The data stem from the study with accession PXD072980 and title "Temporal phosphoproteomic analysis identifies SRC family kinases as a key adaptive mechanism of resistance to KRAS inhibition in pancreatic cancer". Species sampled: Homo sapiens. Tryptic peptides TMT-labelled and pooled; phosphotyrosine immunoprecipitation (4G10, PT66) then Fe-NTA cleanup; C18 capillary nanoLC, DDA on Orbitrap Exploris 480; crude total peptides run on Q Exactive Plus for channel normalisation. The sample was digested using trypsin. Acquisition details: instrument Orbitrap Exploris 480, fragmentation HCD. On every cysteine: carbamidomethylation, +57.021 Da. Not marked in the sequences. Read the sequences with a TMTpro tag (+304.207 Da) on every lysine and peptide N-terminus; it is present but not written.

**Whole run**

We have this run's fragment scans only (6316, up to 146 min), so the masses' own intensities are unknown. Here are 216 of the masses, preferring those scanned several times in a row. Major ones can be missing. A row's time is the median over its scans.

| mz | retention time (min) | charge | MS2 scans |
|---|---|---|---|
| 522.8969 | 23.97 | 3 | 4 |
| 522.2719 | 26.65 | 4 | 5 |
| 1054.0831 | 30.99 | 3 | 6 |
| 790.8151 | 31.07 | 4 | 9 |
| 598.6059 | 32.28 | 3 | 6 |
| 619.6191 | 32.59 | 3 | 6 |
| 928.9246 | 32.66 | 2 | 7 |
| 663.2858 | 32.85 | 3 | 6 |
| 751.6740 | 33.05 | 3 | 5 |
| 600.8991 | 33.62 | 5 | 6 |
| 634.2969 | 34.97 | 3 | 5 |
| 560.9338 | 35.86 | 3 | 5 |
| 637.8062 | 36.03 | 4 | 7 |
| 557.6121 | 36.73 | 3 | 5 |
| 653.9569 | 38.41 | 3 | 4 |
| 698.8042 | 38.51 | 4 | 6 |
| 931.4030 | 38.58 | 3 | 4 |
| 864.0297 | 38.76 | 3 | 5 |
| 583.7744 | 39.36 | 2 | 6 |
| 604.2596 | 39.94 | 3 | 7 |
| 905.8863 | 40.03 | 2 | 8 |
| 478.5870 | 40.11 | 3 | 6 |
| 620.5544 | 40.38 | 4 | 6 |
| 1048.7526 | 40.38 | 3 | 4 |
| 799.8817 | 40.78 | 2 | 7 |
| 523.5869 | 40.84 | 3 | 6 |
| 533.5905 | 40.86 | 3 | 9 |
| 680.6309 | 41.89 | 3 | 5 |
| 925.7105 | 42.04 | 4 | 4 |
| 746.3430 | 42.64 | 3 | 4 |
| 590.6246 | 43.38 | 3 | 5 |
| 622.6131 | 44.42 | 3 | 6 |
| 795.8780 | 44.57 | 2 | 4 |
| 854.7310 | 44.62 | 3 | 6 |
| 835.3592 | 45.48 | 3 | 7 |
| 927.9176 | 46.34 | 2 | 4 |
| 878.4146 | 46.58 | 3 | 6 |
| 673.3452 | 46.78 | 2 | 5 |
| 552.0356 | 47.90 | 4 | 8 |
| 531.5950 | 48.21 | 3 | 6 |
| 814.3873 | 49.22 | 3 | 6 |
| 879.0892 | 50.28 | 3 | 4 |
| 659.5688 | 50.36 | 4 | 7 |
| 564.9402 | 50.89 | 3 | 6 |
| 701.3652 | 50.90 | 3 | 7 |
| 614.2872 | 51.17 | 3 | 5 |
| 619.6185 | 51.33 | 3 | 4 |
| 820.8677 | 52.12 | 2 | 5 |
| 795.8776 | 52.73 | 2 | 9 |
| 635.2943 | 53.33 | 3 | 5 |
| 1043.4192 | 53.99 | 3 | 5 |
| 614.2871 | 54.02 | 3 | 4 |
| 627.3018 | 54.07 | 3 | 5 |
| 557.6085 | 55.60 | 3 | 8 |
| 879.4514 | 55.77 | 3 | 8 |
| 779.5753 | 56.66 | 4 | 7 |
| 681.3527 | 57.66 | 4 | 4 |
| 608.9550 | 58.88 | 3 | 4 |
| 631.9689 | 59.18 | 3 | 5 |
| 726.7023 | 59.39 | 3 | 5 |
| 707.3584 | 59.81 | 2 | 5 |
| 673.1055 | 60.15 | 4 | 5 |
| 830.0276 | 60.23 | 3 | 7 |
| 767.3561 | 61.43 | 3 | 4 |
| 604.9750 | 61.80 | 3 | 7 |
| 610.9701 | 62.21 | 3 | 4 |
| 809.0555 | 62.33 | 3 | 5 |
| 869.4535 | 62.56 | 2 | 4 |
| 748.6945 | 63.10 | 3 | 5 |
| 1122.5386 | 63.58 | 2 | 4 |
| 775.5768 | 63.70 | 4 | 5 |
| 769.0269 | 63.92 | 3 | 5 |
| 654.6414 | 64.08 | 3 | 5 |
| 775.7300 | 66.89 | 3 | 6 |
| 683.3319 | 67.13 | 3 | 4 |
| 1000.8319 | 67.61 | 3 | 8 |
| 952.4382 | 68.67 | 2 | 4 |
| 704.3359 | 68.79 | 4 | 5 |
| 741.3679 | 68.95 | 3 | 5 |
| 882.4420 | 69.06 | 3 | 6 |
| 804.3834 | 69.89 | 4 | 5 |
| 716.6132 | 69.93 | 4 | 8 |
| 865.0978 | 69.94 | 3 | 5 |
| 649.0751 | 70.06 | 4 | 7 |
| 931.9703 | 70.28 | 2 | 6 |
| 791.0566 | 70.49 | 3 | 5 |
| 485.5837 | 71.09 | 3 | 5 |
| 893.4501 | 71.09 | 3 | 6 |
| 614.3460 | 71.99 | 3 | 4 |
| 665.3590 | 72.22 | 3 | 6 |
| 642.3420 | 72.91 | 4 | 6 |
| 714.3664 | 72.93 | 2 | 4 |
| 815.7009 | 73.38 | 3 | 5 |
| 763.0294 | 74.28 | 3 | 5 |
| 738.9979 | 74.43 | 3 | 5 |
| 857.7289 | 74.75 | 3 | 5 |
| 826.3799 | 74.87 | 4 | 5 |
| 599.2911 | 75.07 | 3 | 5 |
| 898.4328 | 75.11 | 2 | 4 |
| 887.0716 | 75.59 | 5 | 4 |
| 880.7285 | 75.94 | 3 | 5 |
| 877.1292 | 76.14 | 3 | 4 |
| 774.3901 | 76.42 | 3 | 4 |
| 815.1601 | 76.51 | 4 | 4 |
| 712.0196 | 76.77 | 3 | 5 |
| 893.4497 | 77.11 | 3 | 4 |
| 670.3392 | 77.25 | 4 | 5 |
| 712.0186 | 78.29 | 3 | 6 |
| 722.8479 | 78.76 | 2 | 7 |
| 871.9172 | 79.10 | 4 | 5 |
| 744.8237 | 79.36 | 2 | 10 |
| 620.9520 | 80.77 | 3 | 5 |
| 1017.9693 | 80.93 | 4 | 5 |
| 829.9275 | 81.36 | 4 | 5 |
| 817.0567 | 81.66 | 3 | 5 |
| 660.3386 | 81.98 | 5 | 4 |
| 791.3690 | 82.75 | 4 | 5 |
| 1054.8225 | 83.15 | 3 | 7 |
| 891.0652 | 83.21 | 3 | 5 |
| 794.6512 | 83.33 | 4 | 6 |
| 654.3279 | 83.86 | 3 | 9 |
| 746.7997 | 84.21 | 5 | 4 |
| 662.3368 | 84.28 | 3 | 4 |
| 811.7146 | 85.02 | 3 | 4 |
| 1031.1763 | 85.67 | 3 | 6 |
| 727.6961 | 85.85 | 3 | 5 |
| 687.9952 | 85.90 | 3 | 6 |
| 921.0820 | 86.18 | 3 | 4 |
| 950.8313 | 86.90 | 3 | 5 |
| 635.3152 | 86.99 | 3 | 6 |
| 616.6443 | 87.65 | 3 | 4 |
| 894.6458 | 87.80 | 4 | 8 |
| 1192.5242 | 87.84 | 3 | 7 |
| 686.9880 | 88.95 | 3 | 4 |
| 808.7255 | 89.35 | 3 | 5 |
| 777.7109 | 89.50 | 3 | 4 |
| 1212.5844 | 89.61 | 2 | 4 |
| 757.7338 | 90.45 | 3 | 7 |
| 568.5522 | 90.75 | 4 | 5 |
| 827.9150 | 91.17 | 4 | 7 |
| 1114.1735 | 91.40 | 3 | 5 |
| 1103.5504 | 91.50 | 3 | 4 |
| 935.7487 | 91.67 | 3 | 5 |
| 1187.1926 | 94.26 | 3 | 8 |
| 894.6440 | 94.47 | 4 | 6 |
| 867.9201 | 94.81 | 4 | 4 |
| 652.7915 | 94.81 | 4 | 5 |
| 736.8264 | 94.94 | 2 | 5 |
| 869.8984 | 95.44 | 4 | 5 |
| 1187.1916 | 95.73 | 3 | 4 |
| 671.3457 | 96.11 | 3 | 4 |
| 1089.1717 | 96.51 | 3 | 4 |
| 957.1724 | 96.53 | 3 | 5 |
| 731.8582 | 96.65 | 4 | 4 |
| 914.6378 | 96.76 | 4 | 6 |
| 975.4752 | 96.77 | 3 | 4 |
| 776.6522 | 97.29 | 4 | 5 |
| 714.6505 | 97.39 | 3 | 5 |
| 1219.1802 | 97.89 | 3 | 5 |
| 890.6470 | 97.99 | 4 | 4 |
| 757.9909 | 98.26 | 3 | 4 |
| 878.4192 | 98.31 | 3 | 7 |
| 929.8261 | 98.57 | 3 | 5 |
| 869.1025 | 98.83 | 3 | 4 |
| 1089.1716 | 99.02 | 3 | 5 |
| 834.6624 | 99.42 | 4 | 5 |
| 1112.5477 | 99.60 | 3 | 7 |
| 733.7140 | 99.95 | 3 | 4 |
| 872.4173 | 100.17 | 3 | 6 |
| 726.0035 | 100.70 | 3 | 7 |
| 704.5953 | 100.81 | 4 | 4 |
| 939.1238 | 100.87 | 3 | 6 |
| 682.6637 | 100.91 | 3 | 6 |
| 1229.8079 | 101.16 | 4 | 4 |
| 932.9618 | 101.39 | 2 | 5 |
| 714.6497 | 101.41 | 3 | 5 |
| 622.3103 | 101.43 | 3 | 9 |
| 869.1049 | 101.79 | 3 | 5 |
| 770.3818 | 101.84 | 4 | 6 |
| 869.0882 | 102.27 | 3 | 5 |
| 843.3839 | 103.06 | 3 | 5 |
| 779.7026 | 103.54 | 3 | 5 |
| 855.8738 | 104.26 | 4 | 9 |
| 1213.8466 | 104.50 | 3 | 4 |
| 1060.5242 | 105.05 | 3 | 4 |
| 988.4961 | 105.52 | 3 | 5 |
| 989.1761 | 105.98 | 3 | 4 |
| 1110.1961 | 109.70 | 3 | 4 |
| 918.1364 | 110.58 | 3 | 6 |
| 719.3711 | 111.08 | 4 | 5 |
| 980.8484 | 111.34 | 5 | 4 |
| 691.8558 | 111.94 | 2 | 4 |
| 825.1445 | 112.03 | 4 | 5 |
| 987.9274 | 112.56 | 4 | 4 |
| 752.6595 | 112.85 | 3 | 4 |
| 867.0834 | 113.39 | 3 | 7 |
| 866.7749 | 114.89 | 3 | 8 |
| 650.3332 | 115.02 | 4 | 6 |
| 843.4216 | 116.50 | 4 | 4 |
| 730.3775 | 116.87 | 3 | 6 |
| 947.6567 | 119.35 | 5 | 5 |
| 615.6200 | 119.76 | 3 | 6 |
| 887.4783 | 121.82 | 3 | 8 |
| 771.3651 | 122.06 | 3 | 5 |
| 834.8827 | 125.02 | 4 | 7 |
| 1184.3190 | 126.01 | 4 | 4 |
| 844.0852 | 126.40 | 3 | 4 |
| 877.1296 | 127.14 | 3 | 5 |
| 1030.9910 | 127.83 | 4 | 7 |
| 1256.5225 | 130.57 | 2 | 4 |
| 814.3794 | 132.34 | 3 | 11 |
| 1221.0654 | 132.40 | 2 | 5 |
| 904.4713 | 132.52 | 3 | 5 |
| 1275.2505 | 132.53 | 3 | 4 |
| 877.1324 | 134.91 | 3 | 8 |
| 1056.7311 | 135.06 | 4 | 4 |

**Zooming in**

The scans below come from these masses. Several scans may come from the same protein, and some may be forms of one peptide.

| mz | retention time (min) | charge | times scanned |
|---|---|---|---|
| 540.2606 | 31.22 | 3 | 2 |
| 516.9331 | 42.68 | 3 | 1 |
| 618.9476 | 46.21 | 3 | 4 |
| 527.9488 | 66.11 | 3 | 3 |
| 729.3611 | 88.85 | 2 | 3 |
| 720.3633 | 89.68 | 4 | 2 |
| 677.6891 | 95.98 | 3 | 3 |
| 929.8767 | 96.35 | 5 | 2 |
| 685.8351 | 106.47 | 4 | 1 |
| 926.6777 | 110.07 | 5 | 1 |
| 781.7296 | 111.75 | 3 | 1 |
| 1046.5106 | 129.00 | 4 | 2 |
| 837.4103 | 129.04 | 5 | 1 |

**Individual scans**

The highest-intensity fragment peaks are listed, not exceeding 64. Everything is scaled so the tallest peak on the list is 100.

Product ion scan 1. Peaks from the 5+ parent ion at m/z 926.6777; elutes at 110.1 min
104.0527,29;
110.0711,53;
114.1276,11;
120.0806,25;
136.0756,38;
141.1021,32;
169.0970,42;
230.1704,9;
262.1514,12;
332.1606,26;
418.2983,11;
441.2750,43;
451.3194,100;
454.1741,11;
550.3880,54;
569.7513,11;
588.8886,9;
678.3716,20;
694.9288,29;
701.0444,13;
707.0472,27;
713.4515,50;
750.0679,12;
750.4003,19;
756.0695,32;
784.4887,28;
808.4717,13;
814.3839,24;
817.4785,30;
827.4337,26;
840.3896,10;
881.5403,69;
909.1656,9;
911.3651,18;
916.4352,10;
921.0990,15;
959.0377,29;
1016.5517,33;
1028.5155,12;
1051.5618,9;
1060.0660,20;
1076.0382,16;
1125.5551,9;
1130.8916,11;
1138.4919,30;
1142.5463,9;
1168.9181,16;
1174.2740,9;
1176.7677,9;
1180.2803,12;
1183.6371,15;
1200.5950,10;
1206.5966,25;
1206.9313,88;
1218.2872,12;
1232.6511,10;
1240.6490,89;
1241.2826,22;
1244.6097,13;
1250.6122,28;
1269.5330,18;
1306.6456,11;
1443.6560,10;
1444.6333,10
Matched peaks:
104.05,imm(M)
120.08,imm(F)
136.08,imm(Y)
141.10,PA-CO internal
169.10,PA internal
332.16,PAY internal
441.28,y_5++
451.32,y_1
550.39,y_2
588.89,b_5++
694.93,b_7++
707.05,b_15+++
713.45,y_3
756.07,b_16+++
784.49,y_4
808.47,b_10-H2O++
817.48,b_10++
827.43,b_18+++
881.54,y_5
959.04,b_13++
1016.55,b_14++
1051.56,b_15-NH3++
1060.07,b_15++
1130.89,b_25+++
1176.77,b_5
1206.60,b_27+++
1206.93,b_27+++ isotope
1240.65,b_18++
Peptide call: RKPSVPDSASPADDSFVDPGERLY(ph)DLNMPAYVK
ID confidence: strong
Other possibilities: none
Protein: SH2/SH3 adapter protein NCK1 (NCK1, P16333)

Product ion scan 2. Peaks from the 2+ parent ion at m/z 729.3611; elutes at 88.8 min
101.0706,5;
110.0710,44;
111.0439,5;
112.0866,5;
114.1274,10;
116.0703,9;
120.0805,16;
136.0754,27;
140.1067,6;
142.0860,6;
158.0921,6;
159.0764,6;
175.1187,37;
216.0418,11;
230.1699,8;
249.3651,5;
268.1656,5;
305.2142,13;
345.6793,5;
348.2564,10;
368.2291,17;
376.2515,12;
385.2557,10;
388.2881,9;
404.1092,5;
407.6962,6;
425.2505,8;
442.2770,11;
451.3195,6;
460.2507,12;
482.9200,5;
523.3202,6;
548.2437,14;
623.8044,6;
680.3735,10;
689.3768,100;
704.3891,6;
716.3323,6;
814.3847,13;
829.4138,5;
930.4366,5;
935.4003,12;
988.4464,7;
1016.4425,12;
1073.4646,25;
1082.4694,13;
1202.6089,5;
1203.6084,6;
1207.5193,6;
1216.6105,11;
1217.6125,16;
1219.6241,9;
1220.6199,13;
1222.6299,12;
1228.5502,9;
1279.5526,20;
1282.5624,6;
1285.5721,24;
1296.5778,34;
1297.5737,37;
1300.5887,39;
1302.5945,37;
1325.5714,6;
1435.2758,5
Matched peaks:
112.09,imm(R-NH3)
120.08,imm(F)
136.08,imm(Y)
158.09,y_1-NH3
175.12,y_1
216.04,imm(Y(ph))
268.17,GPL internal
305.21,cleaved tag
348.26,a_1
368.23,y_3-NH3
376.25,b_1
385.26,y_3
425.25,y_4-NH3
442.28,y_4
523.32,b_2
680.37,prec-H3PO4++
935.40,y_7
988.45,a_5
1016.44,b_5
1073.46,b_6
1082.47,y_8
Peptide call: AFSYY(ph)GPLR
ID confidence: weak
Other possibilities: AFSY(ph)YGPLR - weak
The peaks do not settle the modification site.
Protein: Serine/arginine-rich splicing factor 7 (SRSF7, Q16629)

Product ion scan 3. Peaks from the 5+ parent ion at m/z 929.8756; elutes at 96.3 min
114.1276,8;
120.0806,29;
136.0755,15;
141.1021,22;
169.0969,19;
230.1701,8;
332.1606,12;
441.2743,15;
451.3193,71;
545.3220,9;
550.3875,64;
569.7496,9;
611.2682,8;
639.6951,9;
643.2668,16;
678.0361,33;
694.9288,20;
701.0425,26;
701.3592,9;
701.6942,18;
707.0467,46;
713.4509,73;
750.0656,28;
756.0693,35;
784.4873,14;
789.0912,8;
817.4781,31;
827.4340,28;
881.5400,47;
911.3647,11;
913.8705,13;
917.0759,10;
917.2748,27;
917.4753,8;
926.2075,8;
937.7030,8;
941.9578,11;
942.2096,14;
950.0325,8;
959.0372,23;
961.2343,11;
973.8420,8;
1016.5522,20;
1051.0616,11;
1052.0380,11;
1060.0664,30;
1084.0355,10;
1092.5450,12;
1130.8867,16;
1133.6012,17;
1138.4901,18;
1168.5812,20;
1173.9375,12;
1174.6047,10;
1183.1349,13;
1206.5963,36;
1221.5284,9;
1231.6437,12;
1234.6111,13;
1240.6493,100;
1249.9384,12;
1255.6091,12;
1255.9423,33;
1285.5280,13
Relative to scan 1, this peptide measures about 15.99 Da heavier. Recurring here: scan 1's b_25+++, b_27+++, y_1, y_2, y_3, y_4, y_5 and y_5++.
Matched peaks:
120.08,imm(F)
136.08,imm(Y)
141.10,PA-CO internal
169.10,PA internal
332.16,PAY internal
441.27,y_5++
451.32,y_1
545.32,b_10+++
550.39,y_2
639.70,b_13+++
678.04,b_14+++
694.93,b_7++
707.05,b_15+++
713.45,y_3
756.07,b_16+++
784.49,y_4
789.09,b_17+++
817.48,b_10++
827.43,b_18+++
881.54,y_5
917.08,prec-CH4SO^5
917.27,prec-CH4SO^5 isotope
917.48,prec-CH4SO^5 2nd isotope
950.03,b_13-H2O++
959.04,b_13++
973.84,b_22+++
1016.55,b_14++
1051.06,b_15-H2O++
1060.07,b_15++
1092.55,b_24+++
1130.89,b_25+++
1133.60,b_16++
1168.58,b_26+++
1183.13,b_17++
1206.60,b_27+++
1231.64,b_18-H2O++
1240.65,b_18++
1255.61,b_28+++
1255.94,b_28+++ isotope
Peptide call: RKPSVPDSASPADDSFVDPGERLY(ph)DLNM(ox)PAYVK
ID confidence: very strong
Other possibilities: none
Protein: SH2/SH3 adapter protein NCK1 (NCK1, P16333)

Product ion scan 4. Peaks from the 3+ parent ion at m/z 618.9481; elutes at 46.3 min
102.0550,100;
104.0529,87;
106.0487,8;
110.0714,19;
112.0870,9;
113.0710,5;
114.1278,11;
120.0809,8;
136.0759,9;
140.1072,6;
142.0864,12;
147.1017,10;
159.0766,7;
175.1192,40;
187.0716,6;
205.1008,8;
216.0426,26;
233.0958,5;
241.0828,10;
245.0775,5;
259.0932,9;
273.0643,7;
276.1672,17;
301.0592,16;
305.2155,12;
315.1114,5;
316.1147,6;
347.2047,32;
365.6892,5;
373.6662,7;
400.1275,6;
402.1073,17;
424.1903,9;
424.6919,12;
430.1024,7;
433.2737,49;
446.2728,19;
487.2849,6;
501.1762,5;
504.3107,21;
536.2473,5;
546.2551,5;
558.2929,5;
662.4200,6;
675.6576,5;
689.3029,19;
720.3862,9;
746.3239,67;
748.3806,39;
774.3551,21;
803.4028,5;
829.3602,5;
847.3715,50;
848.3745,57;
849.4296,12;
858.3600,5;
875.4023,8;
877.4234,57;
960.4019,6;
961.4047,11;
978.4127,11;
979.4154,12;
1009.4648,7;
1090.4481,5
Matched peaks:
102.06,imm(E)
104.05,imm(M)
112.09,imm(R-NH3)
136.08,imm(Y)
159.08,TG internal
175.12,y_1
187.07,AD internal
205.10,MT-CO internal
216.04,imm(Y(ph))
233.10,MT internal
241.08,EE-H2O internal
245.08,DE internal
259.09,EE internal
273.06,GY(ph)-CO internal
276.17,y_2
301.06,GY(ph) internal
305.22,cleaved tag
316.11,ADE internal
347.20,y_3
373.67,y_6++
400.13,GY(ph)V internal
402.11,TGY(ph) internal
424.19,y_7++
433.27,b_1
446.27,y_4
487.28,b_2-NH3
501.18,TGY(ph)V internal
504.31,b_2
689.30,y_5
720.39,a_4
746.32,y_6
748.38,b_4
829.36,y_7-H2O
847.37,y_7
849.43,a_5
877.42,b_5
960.40,y_8-H2O
978.41,y_8
979.42,y_8 isotope
Peptide call: QADEEMTGY(ph)VATR
ID confidence: very strong
Other possibilities: none
Protein: Mitogen-activated protein kinase 11 (MAPK11, Q15759)

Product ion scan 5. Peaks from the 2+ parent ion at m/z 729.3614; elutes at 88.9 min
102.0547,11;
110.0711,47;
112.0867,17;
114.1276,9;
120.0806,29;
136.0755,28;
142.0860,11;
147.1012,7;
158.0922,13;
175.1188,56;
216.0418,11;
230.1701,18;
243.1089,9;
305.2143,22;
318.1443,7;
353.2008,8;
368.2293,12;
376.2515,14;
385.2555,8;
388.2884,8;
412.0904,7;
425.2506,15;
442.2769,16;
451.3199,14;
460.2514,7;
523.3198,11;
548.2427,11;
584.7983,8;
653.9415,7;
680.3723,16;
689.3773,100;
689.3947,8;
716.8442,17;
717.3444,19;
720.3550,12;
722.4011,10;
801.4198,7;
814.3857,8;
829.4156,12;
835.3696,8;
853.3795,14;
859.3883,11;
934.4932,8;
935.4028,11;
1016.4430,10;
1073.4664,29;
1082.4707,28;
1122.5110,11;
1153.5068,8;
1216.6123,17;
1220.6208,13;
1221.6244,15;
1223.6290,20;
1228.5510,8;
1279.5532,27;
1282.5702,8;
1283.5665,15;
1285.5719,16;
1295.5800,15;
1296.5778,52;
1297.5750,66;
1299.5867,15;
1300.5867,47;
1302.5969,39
Matched peaks:
112.09,imm(R-NH3)
120.08,imm(F)
136.08,imm(Y)
158.09,y_1-NH3
175.12,y_1
216.04,imm(Y(ph))
305.21,cleaved tag
318.14,YGP internal
368.23,y_3-NH3
376.25,b_1
385.26,y_3
425.25,y_4-NH3
442.28,y_4
523.32,b_2
680.37,prec-H3PO4++
720.36,prec-H2O++
835.37,b_4-H2O
853.38,b_4
935.40,y_7
1016.44,b_5
1073.47,b_6
1082.47,y_8
Peptide call: AFSY(ph)YGPLR
ID confidence: very strong
Other possibilities: none
Protein: Serine/arginine-rich splicing factor 7 (SRSF7, Q16629)

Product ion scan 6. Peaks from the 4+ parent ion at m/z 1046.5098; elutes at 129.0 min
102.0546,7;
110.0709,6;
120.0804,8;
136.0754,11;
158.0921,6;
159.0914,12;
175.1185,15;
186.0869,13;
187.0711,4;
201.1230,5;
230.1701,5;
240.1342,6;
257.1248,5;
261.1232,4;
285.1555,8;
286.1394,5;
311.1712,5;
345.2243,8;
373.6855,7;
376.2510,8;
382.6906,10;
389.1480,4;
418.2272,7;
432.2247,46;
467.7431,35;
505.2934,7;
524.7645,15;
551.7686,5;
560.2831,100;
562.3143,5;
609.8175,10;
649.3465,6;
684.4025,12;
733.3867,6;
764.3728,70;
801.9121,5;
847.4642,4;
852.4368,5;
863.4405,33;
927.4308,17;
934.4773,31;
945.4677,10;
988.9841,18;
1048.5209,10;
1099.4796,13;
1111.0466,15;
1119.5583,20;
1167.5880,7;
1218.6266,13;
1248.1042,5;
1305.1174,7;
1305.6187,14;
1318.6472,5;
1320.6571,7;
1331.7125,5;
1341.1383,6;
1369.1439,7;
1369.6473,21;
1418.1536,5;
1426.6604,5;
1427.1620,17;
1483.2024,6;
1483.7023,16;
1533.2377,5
Matched peaks:
102.05,imm(E)
136.08,imm(Y)
158.09,y_1-NH3
175.12,y_1
186.09,AN internal
187.07,EG internal
201.12,LS internal
257.12,ANA internal
285.16,VAN internal
286.14,DVA internal
345.22,y_3
376.25,b_1
389.15,DCI internal
505.29,b_2
562.31,b_3
649.35,b_4
684.40,y_6
764.37,b_5
801.91,y_11++
852.44,y_12++
863.44,b_6
927.43,y_7
934.48,b_7
945.47,y_14++
988.98,y_15++
1048.52,b_8
1099.48,y_9
1111.05,y_17++
1119.56,b_9
1167.59,y_18++
1218.63,b_10
1305.12,y_20++
1305.62,y_20++ isotope
1331.71,b_11
1369.14,y_22++
1369.65,y_22++ isotope
1418.15,y_23-NH3++
1426.66,y_23++
1483.20,y_24++
1483.70,y_24++ isotope
Peptide call: AEGSDVANAVLDGADCIMLSGETAKGDY(ph)PLEAVR
ID confidence: very strong
Other possibilities: none
Protein: Pyruvate kinase PKM (PKM, P14618)

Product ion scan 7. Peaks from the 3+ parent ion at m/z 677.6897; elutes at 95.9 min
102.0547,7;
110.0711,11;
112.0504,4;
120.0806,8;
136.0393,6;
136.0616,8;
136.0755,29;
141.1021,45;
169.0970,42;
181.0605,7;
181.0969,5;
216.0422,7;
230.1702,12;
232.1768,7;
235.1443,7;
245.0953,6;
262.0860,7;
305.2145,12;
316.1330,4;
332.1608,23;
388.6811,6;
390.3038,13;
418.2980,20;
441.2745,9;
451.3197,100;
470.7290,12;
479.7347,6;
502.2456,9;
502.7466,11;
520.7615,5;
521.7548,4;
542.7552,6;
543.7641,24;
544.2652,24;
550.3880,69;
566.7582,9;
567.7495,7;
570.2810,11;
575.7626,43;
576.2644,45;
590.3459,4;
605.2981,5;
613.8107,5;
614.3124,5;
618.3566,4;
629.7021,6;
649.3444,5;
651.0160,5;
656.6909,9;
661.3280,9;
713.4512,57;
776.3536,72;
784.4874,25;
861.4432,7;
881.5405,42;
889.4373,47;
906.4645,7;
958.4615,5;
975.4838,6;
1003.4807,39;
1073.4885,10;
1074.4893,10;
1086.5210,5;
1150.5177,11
Compared with scan 3, this peptide measures about 2614.29 Da lighter. Recurring here: that scan's y_1, y_2, y_3, y_4, y_5 and y_5++.
Matched peaks:
136.08,imm(Y)
141.10,PA-CO internal
169.10,PA internal
216.04,imm(Y(ph))
245.10,M(ox)P internal
262.09,NM(ox) internal
305.21,cleaved tag
316.13,M(ox)PA internal
332.16,PAY internal
390.30,a_1
418.30,b_1
441.27,y_5++
451.32,y_1
550.39,y_2
661.33,b_2
713.45,y_3
776.35,b_3
784.49,y_4
861.44,a_4
881.54,y_5
889.44,b_4
975.48,a_5
1003.48,b_5
1086.52,b_6-CH4SO
1150.52,b_6
Peptide call: LY(ph)DLNM(ox)PAYVK
ID confidence: very strong
Other possibilities: none
Protein: SH2/SH3 adapter protein NCK1 (NCK1, P16333)

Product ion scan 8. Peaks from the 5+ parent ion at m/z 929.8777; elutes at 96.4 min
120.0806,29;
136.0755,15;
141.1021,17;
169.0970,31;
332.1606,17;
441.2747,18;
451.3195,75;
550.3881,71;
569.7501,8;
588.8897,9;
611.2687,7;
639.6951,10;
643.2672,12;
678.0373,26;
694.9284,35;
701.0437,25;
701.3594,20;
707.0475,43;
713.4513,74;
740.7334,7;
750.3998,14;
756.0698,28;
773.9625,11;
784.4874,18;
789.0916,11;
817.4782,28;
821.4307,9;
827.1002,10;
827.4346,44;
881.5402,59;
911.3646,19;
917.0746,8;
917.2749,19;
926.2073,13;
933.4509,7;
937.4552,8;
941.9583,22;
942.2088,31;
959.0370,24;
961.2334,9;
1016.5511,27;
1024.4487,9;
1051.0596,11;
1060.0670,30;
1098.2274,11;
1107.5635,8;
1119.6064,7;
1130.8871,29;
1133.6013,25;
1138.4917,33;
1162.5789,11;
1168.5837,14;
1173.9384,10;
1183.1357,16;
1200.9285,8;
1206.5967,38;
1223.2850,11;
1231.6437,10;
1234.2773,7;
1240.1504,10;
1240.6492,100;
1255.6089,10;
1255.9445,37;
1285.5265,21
Same precursor as scan 3 and at about the same time. Shared peaks include scan 3's b_27+++, b_28+++, y_1, y_2, y_3, y_4, y_5 and y_5++.
Matched peaks:
120.08,imm(F)
136.08,imm(Y)
141.10,PA-CO internal
169.10,PA internal
332.16,PAY internal
441.27,y_5++
451.32,y_1
550.39,y_2
588.89,b_5++
639.70,b_13+++
678.04,b_14+++
694.93,b_7++
707.05,b_15+++
713.45,y_3
756.07,b_16+++
773.96,b_9++
784.49,y_4
789.09,b_17+++
817.48,b_10++
827.43,b_18+++
881.54,y_5
917.07,prec-CH4SO^5
917.27,prec-CH4SO^5 isotope
959.04,b_13++
1016.55,b_14++
1051.06,b_15-H2O++
1060.07,b_15++
1130.89,b_25+++
1133.60,b_16++
1168.58,b_26+++
1183.14,b_17++
1206.60,b_27+++
1231.64,b_18-H2O++
1240.65,b_18++
1255.61,b_28+++
1255.94,b_28+++ isotope
Peptide call: RKPSVPDSASPADDSFVDPGERLY(ph)DLNM(ox)PAYVK
ID confidence: very strong
Other possibilities: none
Protein: SH2/SH3 adapter protein NCK1 (NCK1, P16333)

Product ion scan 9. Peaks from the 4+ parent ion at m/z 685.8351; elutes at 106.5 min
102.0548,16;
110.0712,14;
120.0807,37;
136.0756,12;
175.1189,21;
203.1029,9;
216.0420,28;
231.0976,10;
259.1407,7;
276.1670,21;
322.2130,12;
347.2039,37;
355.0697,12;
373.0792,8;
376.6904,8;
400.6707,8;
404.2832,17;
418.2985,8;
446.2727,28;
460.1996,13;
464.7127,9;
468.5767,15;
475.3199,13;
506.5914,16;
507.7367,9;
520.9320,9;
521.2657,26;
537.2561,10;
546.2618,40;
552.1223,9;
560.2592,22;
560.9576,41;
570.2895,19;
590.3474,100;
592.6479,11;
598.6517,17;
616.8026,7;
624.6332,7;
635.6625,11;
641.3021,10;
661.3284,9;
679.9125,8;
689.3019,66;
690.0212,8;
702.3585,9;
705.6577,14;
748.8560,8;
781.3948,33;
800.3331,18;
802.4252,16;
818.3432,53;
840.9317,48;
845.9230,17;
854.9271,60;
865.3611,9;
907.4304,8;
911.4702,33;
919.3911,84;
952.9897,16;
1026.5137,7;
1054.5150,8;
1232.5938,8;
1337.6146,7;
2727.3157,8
Against scan 4, this peptide measures about 885.49 Da heavier. The peaks in common include scan 4's y_1, y_2, y_3, y_4 and y_5.
Matched peaks:
102.05,imm(E)
120.08,imm(F)
136.08,imm(Y)
175.12,y_1
216.04,imm(Y(ph))
259.14,y_2-NH3
276.17,y_2
347.20,y_3
418.30,b_1
446.27,y_4
689.30,y_5
1026.51,b_16++
Peptide call: ILDFGLARQADEEMTGY(ph)VATR
ID confidence: strong
Other possibilities: none
Protein: Mitogen-activated protein kinase 11 (MAPK11, Q15759)

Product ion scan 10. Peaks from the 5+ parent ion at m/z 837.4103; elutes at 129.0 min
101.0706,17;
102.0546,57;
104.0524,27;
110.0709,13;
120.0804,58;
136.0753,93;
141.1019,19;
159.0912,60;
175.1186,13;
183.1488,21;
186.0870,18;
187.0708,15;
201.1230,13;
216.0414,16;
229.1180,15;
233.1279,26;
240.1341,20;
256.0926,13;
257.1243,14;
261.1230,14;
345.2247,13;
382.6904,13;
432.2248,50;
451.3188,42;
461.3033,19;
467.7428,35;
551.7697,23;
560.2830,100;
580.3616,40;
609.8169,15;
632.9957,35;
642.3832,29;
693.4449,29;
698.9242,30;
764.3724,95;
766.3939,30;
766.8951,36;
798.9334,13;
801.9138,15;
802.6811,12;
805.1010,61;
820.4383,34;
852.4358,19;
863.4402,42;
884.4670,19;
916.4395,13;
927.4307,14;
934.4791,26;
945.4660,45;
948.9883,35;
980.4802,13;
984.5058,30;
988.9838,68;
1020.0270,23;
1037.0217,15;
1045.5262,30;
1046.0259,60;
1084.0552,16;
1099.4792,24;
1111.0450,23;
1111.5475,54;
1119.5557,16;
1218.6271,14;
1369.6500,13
Same neutral mass as scan 6, in a different charge state and at about the same time. The peaks in common include scan 6's y_3, y_7, y_9, y_11++, y_12++, y_14++, y_15++ and y_17++.
Matched peaks:
102.05,imm(E)
104.05,imm(M)
136.08,imm(Y)
175.12,y_1
216.04,imm(Y(ph))
257.12,ANA internal
345.22,y_3
764.37,b_5
766.39,y_10++
766.90,y_10++ isotope
801.91,y_11++
852.44,y_12++
863.44,b_6
927.43,y_7
934.48,b_7
945.47,y_14++
988.98,y_15++
1037.02,y_16-NH3++
1045.53,y_16++
1046.03,y_16++ isotope
1099.48,y_9
1111.05,y_17++
1111.55,y_17++ isotope
1119.56,b_9
1218.63,b_10
Peptide call: AEGSDVANAVLDGADCIMLSGETAKGDY(ph)PLEAVR
ID confidence: strong
Other possibilities: none
Protein: Pyruvate kinase PKM (PKM, P14618)

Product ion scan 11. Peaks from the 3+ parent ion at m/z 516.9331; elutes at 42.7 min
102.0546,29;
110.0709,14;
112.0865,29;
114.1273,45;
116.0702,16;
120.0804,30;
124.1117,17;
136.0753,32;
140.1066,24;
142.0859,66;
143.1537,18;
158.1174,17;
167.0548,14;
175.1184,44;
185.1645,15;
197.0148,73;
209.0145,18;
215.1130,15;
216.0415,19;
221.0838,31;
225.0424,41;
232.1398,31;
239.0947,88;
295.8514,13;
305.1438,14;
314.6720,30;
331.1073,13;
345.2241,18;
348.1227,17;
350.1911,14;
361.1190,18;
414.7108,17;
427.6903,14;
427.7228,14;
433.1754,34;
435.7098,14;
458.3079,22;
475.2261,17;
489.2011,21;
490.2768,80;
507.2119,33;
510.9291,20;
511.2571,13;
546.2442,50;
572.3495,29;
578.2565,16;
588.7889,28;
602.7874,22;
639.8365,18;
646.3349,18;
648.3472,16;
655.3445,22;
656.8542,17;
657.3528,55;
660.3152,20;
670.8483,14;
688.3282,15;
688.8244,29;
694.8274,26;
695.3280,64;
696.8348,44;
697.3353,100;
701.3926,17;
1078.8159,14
Matched peaks:
102.05,imm(E)
112.09,imm(R-NH3)
136.08,imm(Y)
175.12,y_1
215.11,y_2-NH3
216.04,imm(Y(ph))
232.14,y_2
345.22,y_3
458.31,y_4
510.93,prec-H2O+++
511.26,prec-NH3+++
546.24,b_6++
572.35,y_5
602.79,b_7++
701.39,y_6
Peptide call: GRSY(ph)ENLLGR
ID confidence: very strong
Other possibilities: none
Protein: Apical junction component 1 homolog (AJM1, C9J069)

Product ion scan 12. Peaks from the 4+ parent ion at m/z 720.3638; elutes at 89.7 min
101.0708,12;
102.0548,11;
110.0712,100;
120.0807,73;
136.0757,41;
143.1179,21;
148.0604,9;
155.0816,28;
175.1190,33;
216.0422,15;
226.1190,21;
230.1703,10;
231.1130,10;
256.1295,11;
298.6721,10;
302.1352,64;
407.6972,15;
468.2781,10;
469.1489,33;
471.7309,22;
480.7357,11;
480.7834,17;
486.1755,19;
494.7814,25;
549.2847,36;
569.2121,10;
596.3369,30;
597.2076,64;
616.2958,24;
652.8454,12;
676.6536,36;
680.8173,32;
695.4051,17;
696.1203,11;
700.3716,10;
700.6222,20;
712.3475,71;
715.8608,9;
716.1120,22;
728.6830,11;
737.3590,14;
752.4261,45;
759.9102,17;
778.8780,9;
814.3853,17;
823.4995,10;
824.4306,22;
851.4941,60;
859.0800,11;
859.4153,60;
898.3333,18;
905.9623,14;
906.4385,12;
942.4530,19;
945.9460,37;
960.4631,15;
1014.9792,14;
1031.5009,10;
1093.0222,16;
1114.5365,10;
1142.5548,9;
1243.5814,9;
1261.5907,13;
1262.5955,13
Matched peaks:
101.07,imm(Q)
102.05,imm(E)
110.07,imm(H)
120.08,imm(F)
136.08,imm(Y)
175.12,y_1
216.04,imm(Y(ph))
468.28,b_1
494.78,b_6++
596.34,b_2
616.30,b_7++
652.85,y_7++
676.65,y_12+++
680.82,b_8++
695.41,b_3
715.86,prec-H2O++++
716.11,prec-NH3++++
728.68,y_14+++
737.36,b_9++
752.43,b_4
759.91,y_9++
778.88,b_10-H2O++
823.50,a_5
824.43,y_10++
851.49,b_5
945.95,y_11++
Peptide call: YQVGVHY(ph)ELTEEEKFYR
ID confidence: very strong
Other possibilities: none
Protein: Cytoplasmic dynein 1 heavy chain 1 (DYNC1H1, Q14204)

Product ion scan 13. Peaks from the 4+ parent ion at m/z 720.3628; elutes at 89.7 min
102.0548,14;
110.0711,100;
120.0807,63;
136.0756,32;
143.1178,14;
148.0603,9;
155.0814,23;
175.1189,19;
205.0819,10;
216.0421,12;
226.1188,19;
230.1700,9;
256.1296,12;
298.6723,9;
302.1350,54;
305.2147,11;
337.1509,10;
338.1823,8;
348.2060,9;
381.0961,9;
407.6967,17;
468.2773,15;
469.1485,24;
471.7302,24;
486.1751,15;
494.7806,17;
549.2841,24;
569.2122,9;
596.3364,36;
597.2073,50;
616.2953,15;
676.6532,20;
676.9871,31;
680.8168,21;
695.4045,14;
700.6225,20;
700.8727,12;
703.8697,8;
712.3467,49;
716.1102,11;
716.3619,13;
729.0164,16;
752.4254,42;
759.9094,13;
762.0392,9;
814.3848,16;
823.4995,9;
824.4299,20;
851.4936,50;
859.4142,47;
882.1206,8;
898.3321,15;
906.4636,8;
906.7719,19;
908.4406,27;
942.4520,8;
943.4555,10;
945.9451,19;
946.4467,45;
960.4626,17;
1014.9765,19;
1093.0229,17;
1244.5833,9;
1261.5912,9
Same precursor as scan 12 and at about the same time. The peaks in common include scan 12's b_6++, b_7++, b_8++, y_1, y_9++, y_10++, y_11++ and y_12+++.
Matched peaks:
102.05,imm(E)
110.07,imm(H)
120.08,imm(F)
136.08,imm(Y)
175.12,y_1
216.04,imm(Y(ph))
305.21,cleaved tag
338.18,y_2
468.28,b_1
494.78,b_6++
596.34,b_2
616.30,b_7++
676.65,y_12+++
676.99,y_12+++ isotope
680.82,b_8++
695.40,b_3
716.11,prec-NH3++++
716.36,prec-NH3++++ isotope
752.43,b_4
759.91,y_9++
823.50,a_5
824.43,y_10++
851.49,b_5
945.95,y_11++
Peptide call: YQVGVHY(ph)ELTEEEKFYR
ID confidence: very strong
Other possibilities: none
Protein: Cytoplasmic dynein 1 heavy chain 1 (DYNC1H1, Q14204)

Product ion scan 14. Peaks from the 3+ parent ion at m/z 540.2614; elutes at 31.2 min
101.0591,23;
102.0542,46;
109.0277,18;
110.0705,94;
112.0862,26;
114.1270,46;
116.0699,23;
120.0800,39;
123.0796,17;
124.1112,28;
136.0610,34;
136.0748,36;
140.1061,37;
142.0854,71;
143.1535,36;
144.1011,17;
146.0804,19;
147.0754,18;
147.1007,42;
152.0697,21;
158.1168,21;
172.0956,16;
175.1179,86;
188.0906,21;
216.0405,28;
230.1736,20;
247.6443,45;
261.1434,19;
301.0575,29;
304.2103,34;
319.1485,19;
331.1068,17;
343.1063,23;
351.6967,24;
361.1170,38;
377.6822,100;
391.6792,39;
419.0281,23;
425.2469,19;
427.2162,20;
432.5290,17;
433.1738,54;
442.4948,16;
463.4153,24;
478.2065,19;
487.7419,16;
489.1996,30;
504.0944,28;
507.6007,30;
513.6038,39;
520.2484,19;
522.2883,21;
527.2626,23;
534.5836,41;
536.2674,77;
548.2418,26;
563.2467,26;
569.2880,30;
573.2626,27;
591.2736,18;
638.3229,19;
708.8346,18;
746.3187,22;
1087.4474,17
Matched peaks:
102.05,imm(E)
110.07,imm(H)
112.09,imm(R-NH3)
136.07,imm(Y)
175.12,y_1
216.04,imm(Y(ph))
247.64,y_3++
391.68,b_3++
487.74,y_7++
507.60,prec-H3PO4+++
520.25,a_1
527.26,y_8-H2O++
534.58,prec-NH3+++
536.27,y_8++
548.24,b_1
563.25,b_6++
Peptide call: Y(ph)PHVEDYRR
ID confidence: very strong
Other possibilities: none
Protein: Proteasome activator complex subunit 3 (PSME3, P61289)

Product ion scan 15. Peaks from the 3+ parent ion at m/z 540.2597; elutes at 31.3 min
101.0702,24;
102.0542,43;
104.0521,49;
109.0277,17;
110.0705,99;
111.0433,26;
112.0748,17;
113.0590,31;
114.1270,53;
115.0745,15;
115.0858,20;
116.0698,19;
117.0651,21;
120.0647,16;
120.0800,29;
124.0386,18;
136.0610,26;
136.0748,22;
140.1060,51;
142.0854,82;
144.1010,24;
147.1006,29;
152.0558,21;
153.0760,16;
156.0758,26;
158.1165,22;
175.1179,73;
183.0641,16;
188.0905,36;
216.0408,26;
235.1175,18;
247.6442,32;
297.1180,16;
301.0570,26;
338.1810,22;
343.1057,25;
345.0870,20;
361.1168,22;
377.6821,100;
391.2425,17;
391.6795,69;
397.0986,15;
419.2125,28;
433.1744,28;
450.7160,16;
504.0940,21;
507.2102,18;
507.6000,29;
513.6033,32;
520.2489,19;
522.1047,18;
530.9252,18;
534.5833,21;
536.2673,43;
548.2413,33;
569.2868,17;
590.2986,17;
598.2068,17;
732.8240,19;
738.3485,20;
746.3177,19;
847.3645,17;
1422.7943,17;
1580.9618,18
The same precursor as scan 14 and at about the same time. Shared peaks include that scan's b_1, b_3++, y_1, y_3++ and y_8++.
Matched peaks:
102.05,imm(E)
110.07,imm(H)
136.07,imm(Y)
175.12,y_1
216.04,imm(Y(ph))
247.64,y_3++
391.68,b_3++
419.21,y_6++
507.60,prec-H3PO4+++
520.25,a_1
534.58,prec-NH3+++
536.27,y_8++
548.24,b_1
738.35,y_5
Peptide call: Y(ph)PHVEDYRR
ID confidence: strong
Other possibilities: none
Protein: Proteasome activator complex subunit 3 (PSME3, P61289)

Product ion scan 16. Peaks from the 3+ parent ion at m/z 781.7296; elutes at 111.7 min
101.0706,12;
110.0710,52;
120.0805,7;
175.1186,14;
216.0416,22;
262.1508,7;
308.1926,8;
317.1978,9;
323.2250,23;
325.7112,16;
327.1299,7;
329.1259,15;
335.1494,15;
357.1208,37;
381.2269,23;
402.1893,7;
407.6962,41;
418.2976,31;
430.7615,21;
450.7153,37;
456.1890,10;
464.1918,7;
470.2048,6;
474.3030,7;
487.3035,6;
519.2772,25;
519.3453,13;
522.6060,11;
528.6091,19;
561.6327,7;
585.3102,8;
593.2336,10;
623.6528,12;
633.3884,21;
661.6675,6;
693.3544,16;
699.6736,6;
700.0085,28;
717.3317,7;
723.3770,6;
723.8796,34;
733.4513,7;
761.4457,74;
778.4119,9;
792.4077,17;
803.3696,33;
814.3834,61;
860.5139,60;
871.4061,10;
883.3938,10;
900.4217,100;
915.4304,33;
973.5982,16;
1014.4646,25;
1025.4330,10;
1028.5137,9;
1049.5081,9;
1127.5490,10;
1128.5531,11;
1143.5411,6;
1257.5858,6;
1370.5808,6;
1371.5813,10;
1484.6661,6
Matched peaks:
101.07,imm(Q)
175.12,y_1
216.04,imm(Y(ph))
329.13,IY(ph)-CO internal
335.15,y_2
357.12,IY(ph) internal
402.19,y_6++
418.30,b_1
450.72,y_7++
456.19,VIY(ph) internal
464.19,y_3
470.20,IY(ph)L internal
519.35,b_2
593.23,y_4
633.39,b_3
733.45,a_4
761.45,b_4
803.37,y_6
860.51,b_5
883.39,y_7-NH3
900.42,y_7
973.60,b_6
1014.46,y_8
1127.55,y_9
1128.55,y_9 isotope
1370.58,y_10
1371.58,y_10 isotope
Peptide call: ITNQVIY(ph)LNPPIEECR
ID confidence: very strong
Other possibilities: none
Protein: Cytoplasmic dynein 1 heavy chain 1 (DYNC1H1, Q14204)

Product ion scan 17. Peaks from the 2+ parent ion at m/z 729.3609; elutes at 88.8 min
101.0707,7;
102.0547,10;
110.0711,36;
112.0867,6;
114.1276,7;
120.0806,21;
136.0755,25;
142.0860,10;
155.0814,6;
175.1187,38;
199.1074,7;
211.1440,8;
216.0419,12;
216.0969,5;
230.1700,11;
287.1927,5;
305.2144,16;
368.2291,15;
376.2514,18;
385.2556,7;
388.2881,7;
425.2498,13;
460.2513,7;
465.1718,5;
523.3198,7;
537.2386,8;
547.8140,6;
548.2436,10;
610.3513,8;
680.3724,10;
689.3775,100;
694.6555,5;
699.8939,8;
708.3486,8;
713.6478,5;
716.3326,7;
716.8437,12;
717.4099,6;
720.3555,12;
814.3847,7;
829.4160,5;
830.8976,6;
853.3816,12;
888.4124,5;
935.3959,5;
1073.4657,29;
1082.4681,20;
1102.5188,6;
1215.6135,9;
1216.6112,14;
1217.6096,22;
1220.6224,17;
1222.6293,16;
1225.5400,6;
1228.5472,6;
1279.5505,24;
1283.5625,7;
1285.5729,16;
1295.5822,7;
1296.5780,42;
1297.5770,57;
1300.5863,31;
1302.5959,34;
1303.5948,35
Same precursor as scan 5 and at about the same time. The peaks in common include scan 5's b_1, b_2, b_4, b_6, y_1, y_3, y_7 and y_8.
Matched peaks:
112.09,imm(R-NH3)
120.08,imm(F)
136.08,imm(Y)
175.12,y_1
216.04,imm(Y(ph))
305.21,cleaved tag
368.23,y_3-NH3
376.25,b_1
385.26,y_3
425.25,y_4-NH3
523.32,b_2
610.35,b_3
680.37,prec-H3PO4++
720.36,prec-H2O++
853.38,b_4
935.40,y_7
1073.47,b_6
1082.47,y_8
Peptide call: AFSY(ph)YGPLR
ID confidence: strong
Other possibilities: none
Protein: Serine/arginine-rich splicing factor 7 (SRSF7, Q16629)

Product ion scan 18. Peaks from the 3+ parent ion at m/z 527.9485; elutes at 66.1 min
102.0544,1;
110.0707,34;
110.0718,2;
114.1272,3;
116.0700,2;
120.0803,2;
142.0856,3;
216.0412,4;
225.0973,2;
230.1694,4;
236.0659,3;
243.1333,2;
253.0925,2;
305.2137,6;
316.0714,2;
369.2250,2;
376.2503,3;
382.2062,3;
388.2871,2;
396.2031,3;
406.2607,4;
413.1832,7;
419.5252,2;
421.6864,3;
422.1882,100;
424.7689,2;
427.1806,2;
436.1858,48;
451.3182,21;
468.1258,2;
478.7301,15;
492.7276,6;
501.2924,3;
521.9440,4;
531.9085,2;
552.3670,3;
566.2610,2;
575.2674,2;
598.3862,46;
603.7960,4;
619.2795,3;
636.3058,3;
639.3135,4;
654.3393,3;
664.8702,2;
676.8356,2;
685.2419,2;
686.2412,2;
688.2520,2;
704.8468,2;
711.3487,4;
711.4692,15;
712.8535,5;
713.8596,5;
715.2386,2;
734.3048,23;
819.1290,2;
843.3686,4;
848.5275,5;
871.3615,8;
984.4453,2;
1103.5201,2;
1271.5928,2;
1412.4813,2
Matched peaks:
110.07,imm(H)
120.08,imm(F)
216.04,imm(Y(ph))
225.10,DH-CO internal
253.09,DH internal
305.21,cleaved tag
376.25,b_1
424.77,y_4++
427.18,b_4-H2O++
436.19,b_4++
451.32,y_1
492.73,b_5++
521.94,prec-H2O+++
566.26,b_6++
598.39,y_2
603.80,y_6++
619.28,b_2
711.47,y_3
734.30,b_3
843.37,a_4
848.53,y_4
871.36,b_4
984.45,b_5
Peptide call: AY(ph)DHLFK
ID confidence: very strong
Other possibilities: none
Protein: Ras-related protein Rab-13 (RAB13, P51153)

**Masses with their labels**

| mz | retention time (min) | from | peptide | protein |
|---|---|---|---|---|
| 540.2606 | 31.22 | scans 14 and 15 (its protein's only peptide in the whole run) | Y(ph)PHVEDYRR | PSME3 (rests on one peptide) |
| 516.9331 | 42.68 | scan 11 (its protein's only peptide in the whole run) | GRSY(ph)ENLLGR | AJM1 (rests on one peptide) |
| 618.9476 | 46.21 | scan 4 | QADEEMTGY(ph)VATR | MAPK11 |
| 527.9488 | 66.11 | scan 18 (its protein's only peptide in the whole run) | AY(ph)DHLFK | RAB13 (rests on one peptide) |
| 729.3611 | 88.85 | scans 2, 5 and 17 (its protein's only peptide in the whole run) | AFSY(ph)YGPLR | SRSF7 (rests on one peptide) |
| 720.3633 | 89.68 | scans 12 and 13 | YQVGVHY(ph)ELTEEEKFYR | DYNC1H1 |
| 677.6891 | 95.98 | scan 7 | LY(ph)DLNM(ox)PAYVK | NCK1 |
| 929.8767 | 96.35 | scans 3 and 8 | RKPSVPDSASPADDSFVDPGERLY(ph)DLNM(ox)PAYVK | NCK1 |
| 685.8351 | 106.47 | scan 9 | ILDFGLARQADEEMTGY(ph)VATR | MAPK11 |
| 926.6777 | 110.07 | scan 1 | RKPSVPDSASPADDSFVDPGERLY(ph)DLNMPAYVK | NCK1 |
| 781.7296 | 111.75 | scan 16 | ITNQVIY(ph)LNPPIEECR | DYNC1H1 |
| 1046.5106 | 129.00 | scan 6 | AEGSDVANAVLDGADCIMLSGETAKGDY(ph)PLEAVR | PKM |
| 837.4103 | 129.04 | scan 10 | AEGSDVANAVLDGADCIMLSGETAKGDY(ph)PLEAVR | PKM |

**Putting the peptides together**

- Scans 1, 3, 7 and 8: 2 peptides of SH2/SH3 adapter protein NCK1 (NCK1, P16333). These scans cover residues 82-114 of its 377 residues.
- Scans 4 and 9: 2 peptides of Mitogen-activated protein kinase 11 (MAPK11, Q15759). These scans cover residues 166-186 of its 364 residues.
- Scans 12, 13 and 16: 2 peptides of Cytoplasmic dynein 1 heavy chain 1 (DYNC1H1, Q14204). These scans cover residues 964-979 and 1004-1020 of its 4646 residues.